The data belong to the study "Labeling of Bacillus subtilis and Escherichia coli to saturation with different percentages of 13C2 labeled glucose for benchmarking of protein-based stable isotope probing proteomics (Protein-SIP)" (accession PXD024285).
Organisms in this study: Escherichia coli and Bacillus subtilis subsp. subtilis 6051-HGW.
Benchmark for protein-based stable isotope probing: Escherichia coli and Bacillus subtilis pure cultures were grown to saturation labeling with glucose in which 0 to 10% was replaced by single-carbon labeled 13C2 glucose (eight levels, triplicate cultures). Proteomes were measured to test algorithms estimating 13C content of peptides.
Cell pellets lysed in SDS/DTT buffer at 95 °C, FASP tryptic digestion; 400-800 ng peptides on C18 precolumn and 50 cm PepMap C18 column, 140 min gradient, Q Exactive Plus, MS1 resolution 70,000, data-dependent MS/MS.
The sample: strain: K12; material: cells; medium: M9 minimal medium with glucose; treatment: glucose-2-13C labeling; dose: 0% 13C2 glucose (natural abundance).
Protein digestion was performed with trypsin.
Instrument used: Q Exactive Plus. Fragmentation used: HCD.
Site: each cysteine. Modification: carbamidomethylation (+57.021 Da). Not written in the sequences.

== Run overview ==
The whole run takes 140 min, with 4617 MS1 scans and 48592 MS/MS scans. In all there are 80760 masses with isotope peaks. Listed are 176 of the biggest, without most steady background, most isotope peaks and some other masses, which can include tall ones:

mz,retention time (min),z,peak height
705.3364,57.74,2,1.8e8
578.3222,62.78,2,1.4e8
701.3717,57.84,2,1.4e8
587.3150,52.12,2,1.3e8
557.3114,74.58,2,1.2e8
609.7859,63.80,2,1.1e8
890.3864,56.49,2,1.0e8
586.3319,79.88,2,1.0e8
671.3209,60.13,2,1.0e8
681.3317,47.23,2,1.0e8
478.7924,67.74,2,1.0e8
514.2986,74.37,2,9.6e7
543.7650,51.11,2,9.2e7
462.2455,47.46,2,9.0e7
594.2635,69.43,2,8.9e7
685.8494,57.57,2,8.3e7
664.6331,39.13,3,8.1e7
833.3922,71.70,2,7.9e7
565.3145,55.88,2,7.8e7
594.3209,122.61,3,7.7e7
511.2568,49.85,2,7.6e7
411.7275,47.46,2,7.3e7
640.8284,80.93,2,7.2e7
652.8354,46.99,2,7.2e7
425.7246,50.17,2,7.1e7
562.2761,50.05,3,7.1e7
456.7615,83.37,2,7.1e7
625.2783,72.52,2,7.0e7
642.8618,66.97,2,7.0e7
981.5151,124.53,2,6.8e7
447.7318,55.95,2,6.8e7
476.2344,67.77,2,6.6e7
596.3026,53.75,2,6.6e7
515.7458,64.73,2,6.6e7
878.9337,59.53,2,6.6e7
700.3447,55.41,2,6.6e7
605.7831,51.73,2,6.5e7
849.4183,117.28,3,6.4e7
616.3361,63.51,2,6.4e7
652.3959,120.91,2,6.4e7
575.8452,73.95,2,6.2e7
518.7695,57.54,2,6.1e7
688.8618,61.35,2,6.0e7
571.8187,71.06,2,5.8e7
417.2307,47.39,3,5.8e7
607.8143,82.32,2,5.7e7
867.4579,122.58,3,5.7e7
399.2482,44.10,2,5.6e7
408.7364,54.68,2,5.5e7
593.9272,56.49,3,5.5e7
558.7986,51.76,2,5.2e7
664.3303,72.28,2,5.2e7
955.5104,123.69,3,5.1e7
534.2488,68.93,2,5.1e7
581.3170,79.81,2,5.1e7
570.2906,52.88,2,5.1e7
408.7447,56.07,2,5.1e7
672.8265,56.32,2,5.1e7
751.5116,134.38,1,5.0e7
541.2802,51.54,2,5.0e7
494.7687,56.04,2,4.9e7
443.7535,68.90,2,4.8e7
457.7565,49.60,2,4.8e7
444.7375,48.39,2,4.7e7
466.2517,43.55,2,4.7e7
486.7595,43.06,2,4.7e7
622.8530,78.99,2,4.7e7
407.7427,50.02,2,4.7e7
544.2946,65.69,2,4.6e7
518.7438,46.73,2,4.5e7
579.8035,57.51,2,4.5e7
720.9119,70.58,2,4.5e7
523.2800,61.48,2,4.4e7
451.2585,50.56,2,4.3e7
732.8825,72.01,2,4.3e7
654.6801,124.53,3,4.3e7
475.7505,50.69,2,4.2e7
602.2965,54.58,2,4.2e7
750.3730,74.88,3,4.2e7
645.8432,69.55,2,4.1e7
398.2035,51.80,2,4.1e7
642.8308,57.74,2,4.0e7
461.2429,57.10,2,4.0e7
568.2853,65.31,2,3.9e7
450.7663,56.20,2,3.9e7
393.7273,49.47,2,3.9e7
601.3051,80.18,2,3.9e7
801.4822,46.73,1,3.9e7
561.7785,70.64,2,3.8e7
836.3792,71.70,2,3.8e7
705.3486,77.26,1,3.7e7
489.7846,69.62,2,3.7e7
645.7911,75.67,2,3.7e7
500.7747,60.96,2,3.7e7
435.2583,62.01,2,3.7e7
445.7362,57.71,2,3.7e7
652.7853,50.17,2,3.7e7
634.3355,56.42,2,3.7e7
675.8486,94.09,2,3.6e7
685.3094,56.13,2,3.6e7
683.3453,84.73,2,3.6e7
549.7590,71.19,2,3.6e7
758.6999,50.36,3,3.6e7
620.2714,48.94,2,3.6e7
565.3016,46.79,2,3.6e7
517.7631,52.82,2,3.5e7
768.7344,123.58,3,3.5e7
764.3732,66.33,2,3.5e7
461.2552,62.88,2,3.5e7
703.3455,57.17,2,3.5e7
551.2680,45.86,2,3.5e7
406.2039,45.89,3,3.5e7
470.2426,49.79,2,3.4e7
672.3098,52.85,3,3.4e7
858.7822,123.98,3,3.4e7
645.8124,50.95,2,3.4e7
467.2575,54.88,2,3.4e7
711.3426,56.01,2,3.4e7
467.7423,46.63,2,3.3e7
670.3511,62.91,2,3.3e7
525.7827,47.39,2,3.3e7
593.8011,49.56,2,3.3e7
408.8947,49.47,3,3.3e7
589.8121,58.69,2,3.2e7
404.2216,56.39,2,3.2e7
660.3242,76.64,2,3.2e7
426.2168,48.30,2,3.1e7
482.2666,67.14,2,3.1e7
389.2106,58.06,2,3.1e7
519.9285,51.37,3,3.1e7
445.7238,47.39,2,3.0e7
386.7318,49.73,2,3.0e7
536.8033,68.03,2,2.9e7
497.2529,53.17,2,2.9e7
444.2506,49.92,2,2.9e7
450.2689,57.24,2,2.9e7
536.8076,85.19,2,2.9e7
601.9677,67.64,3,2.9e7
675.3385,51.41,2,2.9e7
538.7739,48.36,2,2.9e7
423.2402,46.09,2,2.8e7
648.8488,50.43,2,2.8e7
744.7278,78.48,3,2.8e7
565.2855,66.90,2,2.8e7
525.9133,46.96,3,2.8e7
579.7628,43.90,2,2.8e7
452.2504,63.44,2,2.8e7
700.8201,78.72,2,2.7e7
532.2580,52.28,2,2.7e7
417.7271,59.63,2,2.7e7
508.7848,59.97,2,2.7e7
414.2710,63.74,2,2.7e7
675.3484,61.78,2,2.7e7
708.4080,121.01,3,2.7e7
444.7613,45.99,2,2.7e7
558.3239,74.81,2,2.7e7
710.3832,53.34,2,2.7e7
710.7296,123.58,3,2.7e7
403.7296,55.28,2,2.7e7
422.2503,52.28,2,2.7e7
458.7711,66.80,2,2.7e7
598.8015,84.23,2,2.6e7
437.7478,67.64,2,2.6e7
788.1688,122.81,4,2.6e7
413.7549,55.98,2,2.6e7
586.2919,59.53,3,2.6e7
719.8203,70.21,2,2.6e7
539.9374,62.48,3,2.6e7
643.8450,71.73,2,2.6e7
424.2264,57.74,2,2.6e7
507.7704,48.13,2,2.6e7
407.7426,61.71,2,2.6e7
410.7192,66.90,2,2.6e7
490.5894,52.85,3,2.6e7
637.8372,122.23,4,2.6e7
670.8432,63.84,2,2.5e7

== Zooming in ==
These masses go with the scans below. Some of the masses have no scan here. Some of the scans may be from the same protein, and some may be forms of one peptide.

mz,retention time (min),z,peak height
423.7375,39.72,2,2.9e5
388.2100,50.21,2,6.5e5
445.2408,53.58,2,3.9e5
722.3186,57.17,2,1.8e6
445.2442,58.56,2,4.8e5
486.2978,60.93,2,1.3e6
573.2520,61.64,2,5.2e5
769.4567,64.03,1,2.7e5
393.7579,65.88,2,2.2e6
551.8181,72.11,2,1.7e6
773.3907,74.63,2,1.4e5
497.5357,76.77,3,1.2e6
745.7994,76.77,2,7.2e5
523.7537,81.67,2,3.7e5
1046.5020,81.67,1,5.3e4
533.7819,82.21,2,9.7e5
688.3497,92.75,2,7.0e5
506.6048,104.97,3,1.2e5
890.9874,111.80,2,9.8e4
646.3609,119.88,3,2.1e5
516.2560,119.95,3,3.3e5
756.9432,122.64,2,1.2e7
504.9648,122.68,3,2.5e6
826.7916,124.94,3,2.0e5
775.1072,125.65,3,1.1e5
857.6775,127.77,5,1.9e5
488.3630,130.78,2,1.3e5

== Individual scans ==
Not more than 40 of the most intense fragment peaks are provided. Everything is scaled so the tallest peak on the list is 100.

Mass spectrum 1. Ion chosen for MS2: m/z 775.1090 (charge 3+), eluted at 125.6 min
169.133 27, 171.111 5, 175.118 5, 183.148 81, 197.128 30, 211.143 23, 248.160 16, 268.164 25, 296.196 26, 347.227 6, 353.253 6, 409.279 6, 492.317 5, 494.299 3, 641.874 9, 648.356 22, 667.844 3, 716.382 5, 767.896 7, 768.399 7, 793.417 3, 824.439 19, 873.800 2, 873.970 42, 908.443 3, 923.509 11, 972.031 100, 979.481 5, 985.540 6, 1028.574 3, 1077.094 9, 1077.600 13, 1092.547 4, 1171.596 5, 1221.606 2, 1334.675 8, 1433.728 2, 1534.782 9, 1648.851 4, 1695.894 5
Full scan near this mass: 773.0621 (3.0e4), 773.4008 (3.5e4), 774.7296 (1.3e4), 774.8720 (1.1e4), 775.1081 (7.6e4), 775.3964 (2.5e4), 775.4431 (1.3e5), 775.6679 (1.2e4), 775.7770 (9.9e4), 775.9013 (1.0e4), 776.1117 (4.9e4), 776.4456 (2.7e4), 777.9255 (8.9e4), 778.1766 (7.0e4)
Call: GLPIPVVITVYADRSFTFVTK
Conf.: very strong
Protein: Large ribosomal subunit protein uL11 (rplK, P0A7J9)
Assigned peaks:
169.133,internal PV-28
171.111,b2
183.148,internal LP-28
197.128,internal PV
211.143,internal LP
248.160,y2
268.164,b3
296.196,internal PVV
347.227,y3
409.279,internal IPVV
494.299,y4
667.844,y11^2
767.896,y13^2
768.399,y13^2+i
824.439,y14^2
873.970,y15^2
923.509,y16^2
972.031,y17^2
985.540,y8
1028.574,y18^2
1077.094,y19^2
1077.600,y19^2+i
1171.596,y10
1334.675,y11
1433.728,y12
1534.782,y13

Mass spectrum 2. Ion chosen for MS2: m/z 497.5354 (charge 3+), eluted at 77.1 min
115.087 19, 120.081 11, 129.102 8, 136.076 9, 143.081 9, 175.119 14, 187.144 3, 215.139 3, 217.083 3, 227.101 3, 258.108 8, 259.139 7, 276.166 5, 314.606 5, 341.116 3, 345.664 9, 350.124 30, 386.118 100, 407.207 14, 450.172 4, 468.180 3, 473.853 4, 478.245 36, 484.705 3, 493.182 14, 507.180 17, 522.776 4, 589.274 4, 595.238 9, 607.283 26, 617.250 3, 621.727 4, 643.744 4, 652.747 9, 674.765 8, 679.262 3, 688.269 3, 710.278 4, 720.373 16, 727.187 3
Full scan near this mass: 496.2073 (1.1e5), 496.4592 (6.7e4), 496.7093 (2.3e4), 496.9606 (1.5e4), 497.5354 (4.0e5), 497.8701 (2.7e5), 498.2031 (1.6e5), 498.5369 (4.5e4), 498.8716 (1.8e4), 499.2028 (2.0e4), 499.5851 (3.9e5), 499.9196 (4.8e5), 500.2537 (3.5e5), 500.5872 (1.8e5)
Call: AADMTGADIEAMTR and a calcium ion in place of two protons (+37.947 Da), position not fixed by the fragments
Conf.: strong
Protein: Large ribosomal subunit protein uL11 (rplK, P0A7J9)
Assigned peaks:
115.087,a2
143.081,b2
175.119,y1
258.108,b3
259.139,y2-17
276.166,y2
407.207,y3
473.853,y13^3
478.245,y4
589.274,y5-18
607.283,y5
617.250,y11^2
674.765,y12^2
710.278,y13^2
720.373,y6

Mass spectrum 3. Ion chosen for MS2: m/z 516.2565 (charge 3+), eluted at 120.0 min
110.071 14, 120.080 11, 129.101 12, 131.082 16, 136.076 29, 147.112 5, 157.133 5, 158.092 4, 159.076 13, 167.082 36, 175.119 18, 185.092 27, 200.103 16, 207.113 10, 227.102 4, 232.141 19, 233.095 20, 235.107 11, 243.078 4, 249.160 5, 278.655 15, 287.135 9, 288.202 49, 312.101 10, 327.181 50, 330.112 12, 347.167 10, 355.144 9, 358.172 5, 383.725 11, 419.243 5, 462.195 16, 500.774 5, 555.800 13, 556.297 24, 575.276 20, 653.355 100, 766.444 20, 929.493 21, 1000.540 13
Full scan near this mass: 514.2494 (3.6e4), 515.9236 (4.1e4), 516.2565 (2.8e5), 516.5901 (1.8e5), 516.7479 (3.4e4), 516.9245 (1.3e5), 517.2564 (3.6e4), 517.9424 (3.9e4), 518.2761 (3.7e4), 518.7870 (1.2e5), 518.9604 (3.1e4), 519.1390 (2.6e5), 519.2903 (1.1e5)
Call: EMSAQAYLPHMLR
Conf.: very strong
Protein: 3-dehydroquinate synthase (aroB, Q8X824)
Assigned peaks:
110.071,immonium H
131.082,internal SA-28
136.076,immonium Y
158.092,y1-17
159.076,internal SA
175.119,y1
200.103,internal AQ
207.113,internal AY-28
233.095,a2
235.107,internal AY
243.078,b2-18
278.655,y4^2
287.135,internal SAQ
288.202,y2
327.181,y5^2
330.112,b3-18
358.172,internal SAQA
383.725,y6^2
419.243,y3
500.774,y8^2
556.297,y4
653.355,y5
766.444,y6
929.493,y7
1000.540,y8

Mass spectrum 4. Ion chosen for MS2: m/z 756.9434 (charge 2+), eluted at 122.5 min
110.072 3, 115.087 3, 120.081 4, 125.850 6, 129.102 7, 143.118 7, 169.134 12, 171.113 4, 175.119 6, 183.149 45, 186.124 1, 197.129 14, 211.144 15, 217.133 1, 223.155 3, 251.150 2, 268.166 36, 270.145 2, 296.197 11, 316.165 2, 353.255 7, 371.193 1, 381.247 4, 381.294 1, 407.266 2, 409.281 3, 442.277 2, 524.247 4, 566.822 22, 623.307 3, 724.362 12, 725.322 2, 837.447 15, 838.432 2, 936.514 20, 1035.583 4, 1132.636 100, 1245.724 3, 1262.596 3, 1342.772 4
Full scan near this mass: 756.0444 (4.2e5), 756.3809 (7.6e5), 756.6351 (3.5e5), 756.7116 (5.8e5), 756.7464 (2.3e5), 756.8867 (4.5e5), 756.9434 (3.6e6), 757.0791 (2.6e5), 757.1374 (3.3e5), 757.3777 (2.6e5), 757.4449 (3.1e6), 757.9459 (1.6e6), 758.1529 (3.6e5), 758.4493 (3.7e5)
Compared with scan 1, the neutral mass is about 810.43 Da lighter. Shared peaks include scan 1's b2 and b3. Shifted by that mass, divided by the ion's charge: that scan's y11 to 524.247 (y4 here), y13 to 724.362 (y6 here), y17^2 to 566.822 (y10^2 here).
Call: GLPIPVVITVYADR
Conf.: very strong
Protein: Large ribosomal subunit protein uL11 (rplK, P0A7J9)
Assigned peaks:
143.118,a2
169.134,internal PV-28
171.113,b2
175.119,y1
183.149,internal LP-28
197.129,internal PV
211.144,internal LP
268.166,b3
296.197,internal PVV
353.255,a4
381.247,b4
407.266,internal PIPV
409.281,internal IPVV
524.247,y4
566.822,y10^2
724.362,y6
837.447,y7
936.514,y8
1035.583,y9
1132.636,y10
1245.724,y11
1342.772,y12

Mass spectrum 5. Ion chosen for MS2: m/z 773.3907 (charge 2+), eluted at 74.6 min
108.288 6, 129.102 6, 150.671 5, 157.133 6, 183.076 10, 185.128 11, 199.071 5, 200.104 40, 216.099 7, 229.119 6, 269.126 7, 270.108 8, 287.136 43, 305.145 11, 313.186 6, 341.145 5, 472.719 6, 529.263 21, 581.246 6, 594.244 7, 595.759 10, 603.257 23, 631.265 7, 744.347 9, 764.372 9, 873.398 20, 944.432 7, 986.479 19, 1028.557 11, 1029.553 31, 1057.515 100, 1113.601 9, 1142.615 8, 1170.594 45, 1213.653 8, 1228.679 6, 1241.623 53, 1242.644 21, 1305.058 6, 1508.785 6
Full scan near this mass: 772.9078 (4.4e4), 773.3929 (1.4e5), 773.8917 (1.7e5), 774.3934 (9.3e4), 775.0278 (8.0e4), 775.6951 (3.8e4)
Call: IETRDEELALAQSA
Conf.: strong
Protein: Sulfate/thiosulfate import ATP-binding protein CysA (cysA, P16676)
Assigned peaks:
157.133,internal LA-28
185.128,internal LA
200.104,internal AQ
216.099,internal QS
287.136,y3-18
305.145,y3
313.186,internal LAQ
529.263,b9^2
744.347,b6
764.372,parent-18^2
873.398,b7
986.479,b8
1057.515,b9
1170.594,b10
1241.623,b11

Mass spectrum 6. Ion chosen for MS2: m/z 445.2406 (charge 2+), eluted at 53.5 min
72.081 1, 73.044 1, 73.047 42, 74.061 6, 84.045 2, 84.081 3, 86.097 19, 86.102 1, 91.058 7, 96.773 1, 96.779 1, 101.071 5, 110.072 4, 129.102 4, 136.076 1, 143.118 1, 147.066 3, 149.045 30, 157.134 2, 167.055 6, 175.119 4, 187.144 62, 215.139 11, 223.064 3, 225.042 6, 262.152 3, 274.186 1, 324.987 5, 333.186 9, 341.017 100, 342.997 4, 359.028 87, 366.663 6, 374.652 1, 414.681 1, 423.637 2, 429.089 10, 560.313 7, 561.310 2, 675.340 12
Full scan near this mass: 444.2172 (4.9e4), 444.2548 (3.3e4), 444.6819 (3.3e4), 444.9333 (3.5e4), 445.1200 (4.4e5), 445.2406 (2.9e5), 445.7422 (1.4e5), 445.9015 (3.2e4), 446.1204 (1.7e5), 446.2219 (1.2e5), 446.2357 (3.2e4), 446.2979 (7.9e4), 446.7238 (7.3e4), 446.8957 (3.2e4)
Call: TLDNLASR
Conf.: very strong
Protein: Phosphoethanolamine transferase EptC (eptC, P0CB39)
Assigned peaks:
74.061,a1
86.097,immonium L/I
175.119,y1
187.144,a2
215.139,b2
262.152,y2
333.186,y3
560.313,y5
675.340,y6

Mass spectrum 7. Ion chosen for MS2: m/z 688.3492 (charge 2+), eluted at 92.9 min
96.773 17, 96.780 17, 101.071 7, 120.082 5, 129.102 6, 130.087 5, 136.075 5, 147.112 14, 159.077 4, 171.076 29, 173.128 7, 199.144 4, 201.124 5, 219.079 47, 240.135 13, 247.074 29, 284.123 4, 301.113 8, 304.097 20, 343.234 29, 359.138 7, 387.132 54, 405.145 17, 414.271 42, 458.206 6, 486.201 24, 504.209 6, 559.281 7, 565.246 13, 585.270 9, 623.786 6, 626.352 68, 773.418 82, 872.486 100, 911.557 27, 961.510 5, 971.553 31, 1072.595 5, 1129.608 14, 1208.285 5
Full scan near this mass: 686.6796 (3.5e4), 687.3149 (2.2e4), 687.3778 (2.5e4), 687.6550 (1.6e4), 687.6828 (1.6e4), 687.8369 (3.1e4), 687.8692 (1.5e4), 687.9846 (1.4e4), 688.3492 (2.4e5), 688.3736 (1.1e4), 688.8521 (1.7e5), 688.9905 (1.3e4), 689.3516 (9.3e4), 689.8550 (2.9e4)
Call: DMGTVVFPDAPVK
Conf.: very strong
Protein: Cytidylate kinase (cmk, P0A6I2)
Assigned peaks:
120.082,immonium F
129.102,y1-18
130.087,y1-17
147.112,y1
159.077,internal GT
173.128,internal TV-28
199.144,internal VV
201.124,internal TV
219.079,a2
247.074,b2
284.123,internal PDA
304.097,b3
343.234,y3
387.132,b4-18
405.145,b4
414.271,y4
486.201,b5-18
504.209,b5
585.270,b6-18
626.352,y6
773.418,y7
872.486,y8
971.553,y9
1072.595,y10
1129.608,y11

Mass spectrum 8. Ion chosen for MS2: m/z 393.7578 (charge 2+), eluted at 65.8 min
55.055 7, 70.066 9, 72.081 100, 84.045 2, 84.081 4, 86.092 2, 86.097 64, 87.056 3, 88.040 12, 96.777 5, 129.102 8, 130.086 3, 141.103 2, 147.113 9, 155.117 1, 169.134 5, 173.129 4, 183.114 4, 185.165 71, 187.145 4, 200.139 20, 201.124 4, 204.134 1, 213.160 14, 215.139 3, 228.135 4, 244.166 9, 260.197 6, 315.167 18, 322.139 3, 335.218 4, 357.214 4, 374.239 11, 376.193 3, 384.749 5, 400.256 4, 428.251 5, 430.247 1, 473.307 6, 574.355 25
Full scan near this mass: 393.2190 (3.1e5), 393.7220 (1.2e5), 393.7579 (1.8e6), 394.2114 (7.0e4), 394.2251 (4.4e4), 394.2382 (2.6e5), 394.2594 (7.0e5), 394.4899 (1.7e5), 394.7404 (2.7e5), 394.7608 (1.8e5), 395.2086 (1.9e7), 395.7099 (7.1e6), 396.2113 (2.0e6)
Call: VLTVNIK
Conf.: very strong
Protein: NH(3)-dependent NAD(+) synthetase (nadE, P18843)
Assigned peaks:
72.081,immonium V
84.081,immonium K-17
86.097,immonium L/I
87.056,immonium N
129.102,y1-18
130.086,y1-17
147.113,y1
173.129,internal TV-28
183.114,internal TV-18
185.165,a2
187.145,internal LT-28
200.139,internal NI-28
201.124,internal TV
213.160,b2
215.139,internal LT
228.135,internal NI
260.197,y2
315.167,internal TVN
335.218,y6-18^2
357.214,y3-17
374.239,y3
384.749,parent-18^2
428.251,internal LTVN
473.307,y4
574.355,y5

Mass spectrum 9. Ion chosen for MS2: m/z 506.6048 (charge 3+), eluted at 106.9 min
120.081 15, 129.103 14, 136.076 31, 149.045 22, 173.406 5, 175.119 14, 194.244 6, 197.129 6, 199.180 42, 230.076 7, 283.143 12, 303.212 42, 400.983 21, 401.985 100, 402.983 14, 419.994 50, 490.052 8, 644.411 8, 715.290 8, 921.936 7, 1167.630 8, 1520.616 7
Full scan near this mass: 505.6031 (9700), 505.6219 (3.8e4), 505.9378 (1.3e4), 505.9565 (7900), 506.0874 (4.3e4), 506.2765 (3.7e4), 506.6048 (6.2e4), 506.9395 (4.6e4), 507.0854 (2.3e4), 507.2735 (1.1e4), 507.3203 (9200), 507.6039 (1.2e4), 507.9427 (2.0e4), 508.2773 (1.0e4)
Call: unassigned

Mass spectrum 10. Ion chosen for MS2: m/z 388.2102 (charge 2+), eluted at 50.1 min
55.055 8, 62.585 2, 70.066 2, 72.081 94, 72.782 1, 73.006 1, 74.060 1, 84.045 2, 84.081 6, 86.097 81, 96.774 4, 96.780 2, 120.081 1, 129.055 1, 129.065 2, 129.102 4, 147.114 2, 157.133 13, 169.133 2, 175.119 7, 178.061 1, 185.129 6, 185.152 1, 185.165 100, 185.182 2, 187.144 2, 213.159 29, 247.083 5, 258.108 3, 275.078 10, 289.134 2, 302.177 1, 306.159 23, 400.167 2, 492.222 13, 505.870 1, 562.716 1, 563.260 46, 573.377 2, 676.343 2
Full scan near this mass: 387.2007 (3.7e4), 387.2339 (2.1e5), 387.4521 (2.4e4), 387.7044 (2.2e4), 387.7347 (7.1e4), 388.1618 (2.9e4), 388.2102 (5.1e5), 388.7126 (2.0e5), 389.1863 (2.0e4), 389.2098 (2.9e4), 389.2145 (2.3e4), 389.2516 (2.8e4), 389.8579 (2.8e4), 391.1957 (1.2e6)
Call: VLAGEMR
Conf.: very strong
Protein: 3-dehydroquinate synthase (aroB, Q8X824)
Assigned peaks:
72.081,immonium V
84.045,immonium E-18
86.097,immonium L/I
129.065,internal AG
157.133,internal LA-28
175.119,y1
185.129,internal LA
185.165,a2
213.159,b2
258.108,internal AGE
289.134,y2-17
306.159,y2
492.222,y4
563.260,y5
676.343,y6

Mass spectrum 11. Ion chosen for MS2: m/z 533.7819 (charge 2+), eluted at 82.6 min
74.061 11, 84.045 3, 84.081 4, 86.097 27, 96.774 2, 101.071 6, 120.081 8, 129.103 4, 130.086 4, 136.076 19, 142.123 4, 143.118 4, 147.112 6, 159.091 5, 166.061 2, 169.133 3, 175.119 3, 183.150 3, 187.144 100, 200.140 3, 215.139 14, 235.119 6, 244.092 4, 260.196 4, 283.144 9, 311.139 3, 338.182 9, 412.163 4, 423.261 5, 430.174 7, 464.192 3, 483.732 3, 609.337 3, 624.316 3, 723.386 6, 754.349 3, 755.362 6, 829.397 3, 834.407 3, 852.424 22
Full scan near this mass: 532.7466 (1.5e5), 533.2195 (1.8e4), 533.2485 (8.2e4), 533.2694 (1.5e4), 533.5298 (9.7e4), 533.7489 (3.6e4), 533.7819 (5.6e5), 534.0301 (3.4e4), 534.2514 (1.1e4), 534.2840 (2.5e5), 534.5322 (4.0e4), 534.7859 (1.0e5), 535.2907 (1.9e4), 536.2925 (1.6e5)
Call: TIENWYLK
Conf.: very strong
Protein: NH(3)-dependent NAD(+) synthetase (nadE, P18843)
Assigned peaks:
74.061,a1
84.045,immonium E-18
84.081,immonium K-17
86.097,immonium L/I
129.103,y1-18
130.086,y1-17
136.076,immonium Y
147.112,y1
159.091,immonium W
187.144,a2
215.139,b2
244.092,internal EN
260.196,y2
412.163,internal ENW-18
423.261,y3
430.174,internal ENW
464.192,internal NWY
609.337,y4
723.386,y5
834.407,y6-18
852.424,y6

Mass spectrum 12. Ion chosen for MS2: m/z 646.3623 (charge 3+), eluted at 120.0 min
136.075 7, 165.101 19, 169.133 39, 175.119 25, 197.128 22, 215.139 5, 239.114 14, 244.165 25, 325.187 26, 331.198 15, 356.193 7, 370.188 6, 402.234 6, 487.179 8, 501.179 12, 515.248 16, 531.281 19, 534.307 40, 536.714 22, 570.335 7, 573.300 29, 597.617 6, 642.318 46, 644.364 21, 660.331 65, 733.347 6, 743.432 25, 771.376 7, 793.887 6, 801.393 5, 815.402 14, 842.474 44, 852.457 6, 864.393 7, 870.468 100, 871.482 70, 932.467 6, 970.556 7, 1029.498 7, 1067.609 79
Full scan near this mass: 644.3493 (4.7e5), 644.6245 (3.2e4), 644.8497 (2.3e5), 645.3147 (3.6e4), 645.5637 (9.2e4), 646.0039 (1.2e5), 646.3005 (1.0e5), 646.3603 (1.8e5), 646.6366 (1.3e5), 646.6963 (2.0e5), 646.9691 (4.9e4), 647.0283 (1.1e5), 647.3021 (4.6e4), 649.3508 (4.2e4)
Call: RTSLDSPLPVQVLEASPK
Conf.: very strong
Protein: Sulfate/thiosulfate import ATP-binding protein CysA (cysA, P16676)
Assigned peaks:
169.133,internal PV-28
197.128,internal PV
244.165,y2
325.187,internal PVQ
331.198,y3
370.188,b7-18^2
402.234,y4
531.281,y5
534.307,y10^2
573.300,b5
642.318,b6-18
644.364,y6
660.331,b6
743.432,y7
842.474,a8
852.457,b8-18
870.468,b8
871.482,y8
970.556,y9
1067.609,y10

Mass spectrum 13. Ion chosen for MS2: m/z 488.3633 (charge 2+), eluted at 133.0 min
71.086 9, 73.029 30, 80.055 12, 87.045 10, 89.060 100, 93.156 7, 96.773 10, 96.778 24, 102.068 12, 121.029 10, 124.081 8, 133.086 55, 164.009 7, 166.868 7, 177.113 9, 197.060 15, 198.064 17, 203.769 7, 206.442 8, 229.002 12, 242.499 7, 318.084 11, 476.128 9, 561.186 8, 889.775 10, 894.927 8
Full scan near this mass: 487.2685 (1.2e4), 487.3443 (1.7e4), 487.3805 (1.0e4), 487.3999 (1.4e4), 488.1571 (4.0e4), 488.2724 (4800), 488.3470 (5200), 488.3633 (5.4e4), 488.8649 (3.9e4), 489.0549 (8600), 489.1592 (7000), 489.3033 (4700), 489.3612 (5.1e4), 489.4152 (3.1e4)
Call: no reliable match

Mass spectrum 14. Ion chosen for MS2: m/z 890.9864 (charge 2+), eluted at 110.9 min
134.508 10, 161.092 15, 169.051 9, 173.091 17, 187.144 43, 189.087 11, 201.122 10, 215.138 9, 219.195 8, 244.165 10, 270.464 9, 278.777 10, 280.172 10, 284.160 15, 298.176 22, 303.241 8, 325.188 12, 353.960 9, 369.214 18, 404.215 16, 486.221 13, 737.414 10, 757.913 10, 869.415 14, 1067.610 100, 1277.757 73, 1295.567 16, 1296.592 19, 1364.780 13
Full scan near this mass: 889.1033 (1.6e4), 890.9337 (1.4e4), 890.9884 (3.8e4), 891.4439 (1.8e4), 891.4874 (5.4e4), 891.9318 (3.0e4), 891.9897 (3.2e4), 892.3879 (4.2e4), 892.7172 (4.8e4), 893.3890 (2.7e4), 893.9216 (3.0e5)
Call: TSLDSPLPVQVLEASPK
Conf.: strong
Protein: Sulfate/thiosulfate import ATP-binding protein CysA (cysA, P16676)
Assigned peaks:
161.092,a2
189.087,b2
201.122,internal SL
244.165,y2
284.160,b3-18
298.176,internal SPL
325.188,internal PVQ
486.221,b5-18
1067.610,y10
1277.757,y12
1364.780,y13

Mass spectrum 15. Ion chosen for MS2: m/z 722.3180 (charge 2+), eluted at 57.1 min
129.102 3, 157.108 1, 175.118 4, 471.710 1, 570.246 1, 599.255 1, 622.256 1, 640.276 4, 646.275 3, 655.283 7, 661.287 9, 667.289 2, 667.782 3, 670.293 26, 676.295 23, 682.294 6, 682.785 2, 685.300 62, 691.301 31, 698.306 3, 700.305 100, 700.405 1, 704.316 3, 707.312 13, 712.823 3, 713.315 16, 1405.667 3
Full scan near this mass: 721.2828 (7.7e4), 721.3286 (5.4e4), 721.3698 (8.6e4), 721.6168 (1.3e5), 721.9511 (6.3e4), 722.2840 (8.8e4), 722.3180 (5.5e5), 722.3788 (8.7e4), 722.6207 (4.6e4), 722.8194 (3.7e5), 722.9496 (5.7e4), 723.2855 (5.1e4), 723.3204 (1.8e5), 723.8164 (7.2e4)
Call: no confident match

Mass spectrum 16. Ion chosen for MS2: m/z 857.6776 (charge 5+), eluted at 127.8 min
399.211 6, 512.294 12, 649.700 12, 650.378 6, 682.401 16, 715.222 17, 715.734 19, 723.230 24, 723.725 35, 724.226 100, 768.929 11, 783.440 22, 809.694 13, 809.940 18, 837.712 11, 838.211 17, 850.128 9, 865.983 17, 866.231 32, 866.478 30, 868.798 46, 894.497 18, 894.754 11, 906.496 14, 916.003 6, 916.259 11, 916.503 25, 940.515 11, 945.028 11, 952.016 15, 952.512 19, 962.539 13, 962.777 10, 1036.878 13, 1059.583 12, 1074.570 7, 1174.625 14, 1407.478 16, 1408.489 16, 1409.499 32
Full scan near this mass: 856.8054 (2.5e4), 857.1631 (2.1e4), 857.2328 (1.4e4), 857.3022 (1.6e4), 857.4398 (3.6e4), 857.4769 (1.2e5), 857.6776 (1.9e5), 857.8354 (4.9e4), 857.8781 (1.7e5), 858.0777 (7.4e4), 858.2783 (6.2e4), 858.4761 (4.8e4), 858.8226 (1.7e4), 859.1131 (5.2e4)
Call: no reliable match

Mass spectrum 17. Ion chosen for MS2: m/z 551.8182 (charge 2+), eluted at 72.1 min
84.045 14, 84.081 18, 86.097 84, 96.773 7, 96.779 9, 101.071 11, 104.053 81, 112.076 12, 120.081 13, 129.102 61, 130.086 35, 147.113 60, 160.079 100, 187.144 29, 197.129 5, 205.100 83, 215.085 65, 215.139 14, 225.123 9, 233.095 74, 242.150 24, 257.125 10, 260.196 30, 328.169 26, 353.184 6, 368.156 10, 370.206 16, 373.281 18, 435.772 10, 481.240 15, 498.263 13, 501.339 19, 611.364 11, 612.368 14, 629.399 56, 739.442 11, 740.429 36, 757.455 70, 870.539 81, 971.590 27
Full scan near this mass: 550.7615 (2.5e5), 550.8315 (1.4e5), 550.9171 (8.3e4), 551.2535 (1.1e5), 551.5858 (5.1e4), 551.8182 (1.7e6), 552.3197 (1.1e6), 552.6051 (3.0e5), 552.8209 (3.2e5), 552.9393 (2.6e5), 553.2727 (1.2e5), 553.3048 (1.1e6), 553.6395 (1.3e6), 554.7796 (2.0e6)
Call: MTLQQQIIK
Conf.: very strong
Protein: NH(3)-dependent NAD(+) synthetase (nadE, P18843)
Assigned peaks:
84.045,immonium Q-17
84.081,immonium K-17
86.097,immonium L/I
101.071,immonium Q
104.053,immonium M
129.102,y1-18
130.086,y1-17
147.113,y1
187.144,internal TL-28
197.129,internal TL-18
205.100,a2
215.085,b2-18
215.139,internal TL
233.095,b2
242.150,internal LQ
257.125,internal QQ
260.196,y2
328.169,b3-18
370.206,internal LQQ
373.281,y3
435.772,y7^2
498.263,internal LQQQ
501.339,y4
612.368,y5-17
629.399,y5
740.429,y6-17
757.455,y6
870.539,y7
971.590,y8

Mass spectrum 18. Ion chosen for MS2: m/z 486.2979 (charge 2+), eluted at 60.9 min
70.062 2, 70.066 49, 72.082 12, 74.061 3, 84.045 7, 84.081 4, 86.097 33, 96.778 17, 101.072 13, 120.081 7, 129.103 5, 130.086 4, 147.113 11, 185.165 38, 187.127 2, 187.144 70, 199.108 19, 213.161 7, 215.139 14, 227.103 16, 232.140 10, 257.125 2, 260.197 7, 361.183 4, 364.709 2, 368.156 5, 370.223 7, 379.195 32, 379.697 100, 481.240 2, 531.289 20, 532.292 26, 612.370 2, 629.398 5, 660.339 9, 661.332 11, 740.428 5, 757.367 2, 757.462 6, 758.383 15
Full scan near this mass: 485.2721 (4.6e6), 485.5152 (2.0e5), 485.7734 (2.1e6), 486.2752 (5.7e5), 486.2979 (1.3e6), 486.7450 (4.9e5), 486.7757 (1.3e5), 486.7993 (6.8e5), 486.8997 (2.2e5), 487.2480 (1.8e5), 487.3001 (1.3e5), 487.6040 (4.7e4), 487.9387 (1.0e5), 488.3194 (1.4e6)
Against scan 17, this peptide measures about 131.04 Da lighter. Recurring here: that scan's y1, y2, y5 and y6.
Call: TLQQQIIK
Conf.: very strong
Protein: NH(3)-dependent NAD(+) synthetase (nadE, P18843)
Assigned peaks:
74.061,a1
84.045,immonium Q-17
84.081,immonium K-17
86.097,immonium L/I
101.072,immonium Q
129.103,y1-18
130.086,y1-17
147.113,y1
187.144,a2
215.139,b2
260.197,y2
612.370,y5-17
629.398,y5
740.428,y6-17
757.462,y6

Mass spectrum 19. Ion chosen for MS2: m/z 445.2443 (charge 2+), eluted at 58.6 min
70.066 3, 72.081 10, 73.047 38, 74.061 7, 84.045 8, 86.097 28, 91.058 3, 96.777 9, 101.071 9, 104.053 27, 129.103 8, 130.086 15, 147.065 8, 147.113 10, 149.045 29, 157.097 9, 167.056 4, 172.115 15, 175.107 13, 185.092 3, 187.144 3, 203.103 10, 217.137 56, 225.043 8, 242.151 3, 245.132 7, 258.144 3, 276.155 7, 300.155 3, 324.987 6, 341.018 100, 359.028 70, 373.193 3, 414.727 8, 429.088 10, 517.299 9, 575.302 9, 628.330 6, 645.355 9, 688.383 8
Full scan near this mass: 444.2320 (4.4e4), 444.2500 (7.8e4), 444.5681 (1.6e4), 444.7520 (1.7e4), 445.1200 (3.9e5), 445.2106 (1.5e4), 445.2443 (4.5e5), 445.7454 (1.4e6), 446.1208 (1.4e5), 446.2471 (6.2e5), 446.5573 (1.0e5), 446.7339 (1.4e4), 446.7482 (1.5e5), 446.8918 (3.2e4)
Call: MLQLQEK
Conf.: very strong
Protein: Cytidylate kinase (cmk, P0A6I2)
Assigned peaks:
84.045,immonium E-18
86.097,immonium L/I
101.071,immonium Q
104.053,immonium M
129.103,y1-18
130.086,y1-17
147.113,y1
217.137,a2
245.132,b2
258.144,y2-18
276.155,y2
373.193,b3
517.299,y4
628.330,y5-17
645.355,y5

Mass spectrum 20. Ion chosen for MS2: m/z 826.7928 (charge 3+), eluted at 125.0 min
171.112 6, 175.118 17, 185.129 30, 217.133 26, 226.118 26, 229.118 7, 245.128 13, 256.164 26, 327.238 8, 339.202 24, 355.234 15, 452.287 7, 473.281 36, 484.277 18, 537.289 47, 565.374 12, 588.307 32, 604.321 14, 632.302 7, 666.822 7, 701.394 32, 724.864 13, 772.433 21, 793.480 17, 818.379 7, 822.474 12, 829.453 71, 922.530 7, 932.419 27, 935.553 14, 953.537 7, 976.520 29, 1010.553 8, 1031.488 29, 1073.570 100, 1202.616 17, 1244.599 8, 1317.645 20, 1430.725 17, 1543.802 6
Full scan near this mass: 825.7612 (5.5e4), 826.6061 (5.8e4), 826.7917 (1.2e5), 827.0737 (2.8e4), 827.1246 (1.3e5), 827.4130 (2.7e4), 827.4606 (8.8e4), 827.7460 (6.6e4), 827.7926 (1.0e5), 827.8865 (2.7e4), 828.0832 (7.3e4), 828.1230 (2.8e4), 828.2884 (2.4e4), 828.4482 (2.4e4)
Call: ALAVEPQILLLDEPFGALDAQVR
Conf.: very strong
Protein: Sulfate/thiosulfate import ATP-binding protein CysA (cysA, P16676)
Assigned peaks:
171.112,internal AV
175.118,y1
185.129,b2
217.133,internal PF-28
226.118,internal PQ
229.118,internal VE
245.128,internal PF
256.164,b3
327.238,a4
339.202,internal PQI
355.234,b4
452.287,internal PQIL
473.281,y4
484.277,b5
537.289,y10^2
565.374,internal PQILL
588.307,y5
701.394,y6
772.433,y7
822.474,b8
829.453,y8
935.553,b9
976.520,y9
1073.570,y10
1202.616,y11
1317.645,y12
1430.725,y13
1543.802,y14
Likely interfering peptide: RPDYIKEFWNVVNWDEAAAR/3 at m/z 827.08, with y6 632.302, y7 818.379, y8 932.419, y9 1031.488, y11 1244.599

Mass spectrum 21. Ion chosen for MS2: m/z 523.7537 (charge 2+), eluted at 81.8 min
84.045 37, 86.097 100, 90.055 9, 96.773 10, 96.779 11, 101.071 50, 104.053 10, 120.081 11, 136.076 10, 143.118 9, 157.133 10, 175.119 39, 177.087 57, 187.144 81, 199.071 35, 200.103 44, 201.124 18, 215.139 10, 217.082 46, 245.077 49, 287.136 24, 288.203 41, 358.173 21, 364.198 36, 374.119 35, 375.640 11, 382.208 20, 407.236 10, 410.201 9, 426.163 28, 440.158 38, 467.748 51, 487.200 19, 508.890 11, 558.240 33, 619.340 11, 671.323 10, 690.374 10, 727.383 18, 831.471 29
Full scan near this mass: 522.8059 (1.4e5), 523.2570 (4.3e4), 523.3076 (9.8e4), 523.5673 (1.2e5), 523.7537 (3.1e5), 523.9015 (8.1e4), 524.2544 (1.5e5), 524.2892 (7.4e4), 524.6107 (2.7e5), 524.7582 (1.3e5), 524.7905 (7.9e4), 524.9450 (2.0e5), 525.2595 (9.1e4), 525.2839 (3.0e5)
Relative to scan 5, the neutral mass is about 499.27 Da lighter. Moved by the same mass: scan 5's b6 to 245.077 (b2 here), b7 to 374.119 (b3 here), b8 to 487.200 (b4 here), b9 to 558.240 (b5 here), b10 to 671.323 (b6 here).
Call: DEELALAQSA
Conf.: very strong
Protein: Sulfate/thiosulfate import ATP-binding protein CysA (cysA, P16676)
Assigned peaks:
84.045,immonium E-18
86.097,immonium L/I
90.055,y1
101.071,immonium Q
177.087,y2
217.082,a2
245.077,b2
287.136,y3-18
358.173,y4-18
374.119,b3
487.200,b4
558.240,b5
671.323,b6

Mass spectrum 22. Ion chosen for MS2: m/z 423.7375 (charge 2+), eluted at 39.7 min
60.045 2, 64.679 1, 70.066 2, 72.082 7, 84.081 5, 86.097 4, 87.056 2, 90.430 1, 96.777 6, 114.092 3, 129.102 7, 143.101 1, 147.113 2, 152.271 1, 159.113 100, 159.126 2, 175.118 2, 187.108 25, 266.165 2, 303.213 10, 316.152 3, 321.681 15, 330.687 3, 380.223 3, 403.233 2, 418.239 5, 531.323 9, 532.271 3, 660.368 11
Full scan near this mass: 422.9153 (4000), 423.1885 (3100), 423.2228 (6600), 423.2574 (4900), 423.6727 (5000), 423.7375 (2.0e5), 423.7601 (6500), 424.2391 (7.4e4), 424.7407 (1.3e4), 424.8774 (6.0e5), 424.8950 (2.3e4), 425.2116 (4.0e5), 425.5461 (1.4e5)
Call: VSEDLRK
Conf.: moderate
Lower-ranked matches: VSEAKNAK, very weak
More than one peptide fits the precursor and some of the fragments.
Protein: Uncharacterized protein (P5658_08970, A0AC61YZ55, Bacillus subtilis), if the peptide is right
Assigned peaks, taking the likeliest candidate:
60.045,immonium S
72.082,immonium V
84.081,immonium K-17
86.097,immonium L/I
129.102,y1-18
147.113,y1
159.113,a2
187.108,b2
266.165,y4^2
303.213,y2
316.152,b3
321.681,y5-18^2
330.687,y5^2
531.323,y4
660.368,y5

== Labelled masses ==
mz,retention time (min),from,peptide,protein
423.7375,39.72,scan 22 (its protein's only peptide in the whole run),VSEDLRK (uncertain),"Uncharacterized protein (A0AC61YZ55), if the peptide is right (rests on one peptide)"
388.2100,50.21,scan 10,VLAGEMR,aroB
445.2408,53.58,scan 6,TLDNLASR,eptC
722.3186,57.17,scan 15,unknown,-
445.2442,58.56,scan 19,MLQLQEK,cmk
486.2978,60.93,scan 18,TLQQQIIK,nadE
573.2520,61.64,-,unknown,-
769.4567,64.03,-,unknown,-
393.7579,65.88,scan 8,VLTVNIK,nadE
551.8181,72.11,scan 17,MTLQQQIIK,nadE
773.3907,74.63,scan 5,IETRDEELALAQSA,cysA
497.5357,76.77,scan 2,AADMTGADIEAMTR with a calcium ion in place of two protons (+37.947 Da) (unlocalised),rplK
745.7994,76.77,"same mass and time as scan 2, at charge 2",AADMTGADIEAMTR + a calcium ion in place of two protons (+37.947 Da) (site open),rplK
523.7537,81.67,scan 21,DEELALAQSA,cysA
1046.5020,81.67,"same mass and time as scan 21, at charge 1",DEELALAQSA,cysA
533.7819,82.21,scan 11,TIENWYLK,nadE
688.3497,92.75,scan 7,DMGTVVFPDAPVK,cmk
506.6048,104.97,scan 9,unknown,-
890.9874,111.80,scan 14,TSLDSPLPVQVLEASPK,cysA
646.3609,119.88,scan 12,RTSLDSPLPVQVLEASPK,cysA
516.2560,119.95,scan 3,EMSAQAYLPHMLR,aroB
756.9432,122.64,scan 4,GLPIPVVITVYADR,rplK
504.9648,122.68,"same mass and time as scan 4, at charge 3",GLPIPVVITVYADR,rplK
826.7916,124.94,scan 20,ALAVEPQILLLDEPFGALDAQVR,cysA
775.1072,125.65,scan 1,GLPIPVVITVYADRSFTFVTK,rplK
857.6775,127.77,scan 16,unknown,-
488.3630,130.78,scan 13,unknown,-

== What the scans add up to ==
- Scans 1, 2 and 4: 3 peptides of Large ribosomal subunit protein uL11 (rplK, P0A7J9). These scans cover residues 52-72 and 114-127 of its 142 residues.
- Scans 3 and 10: 2 peptides of 3-dehydroquinate synthase (aroB, Q8X824). These scans cover residues 309-321 and 325-331 of its 362 residues.
- Scans 5, 12, 14, 20 and 21: 5 peptides of Sulfate/thiosulfate import ATP-binding protein CysA (cysA, P16676). These scans cover residues 150-172, 285-302 and 352-365 of its 365 residues.
- Scans 7 and 19: 2 peptides of Cytidylate kinase (cmk, P0A6I2). These scans cover residues 132-144 and 159-165 of its 227 residues.
- Scans 8, 11, 17 and 18: 4 peptides of NH(3)-dependent NAD(+) synthetase (nadE, P18843). These scans cover residues 1-9, 106-112 and 250-257 of its 275 residues.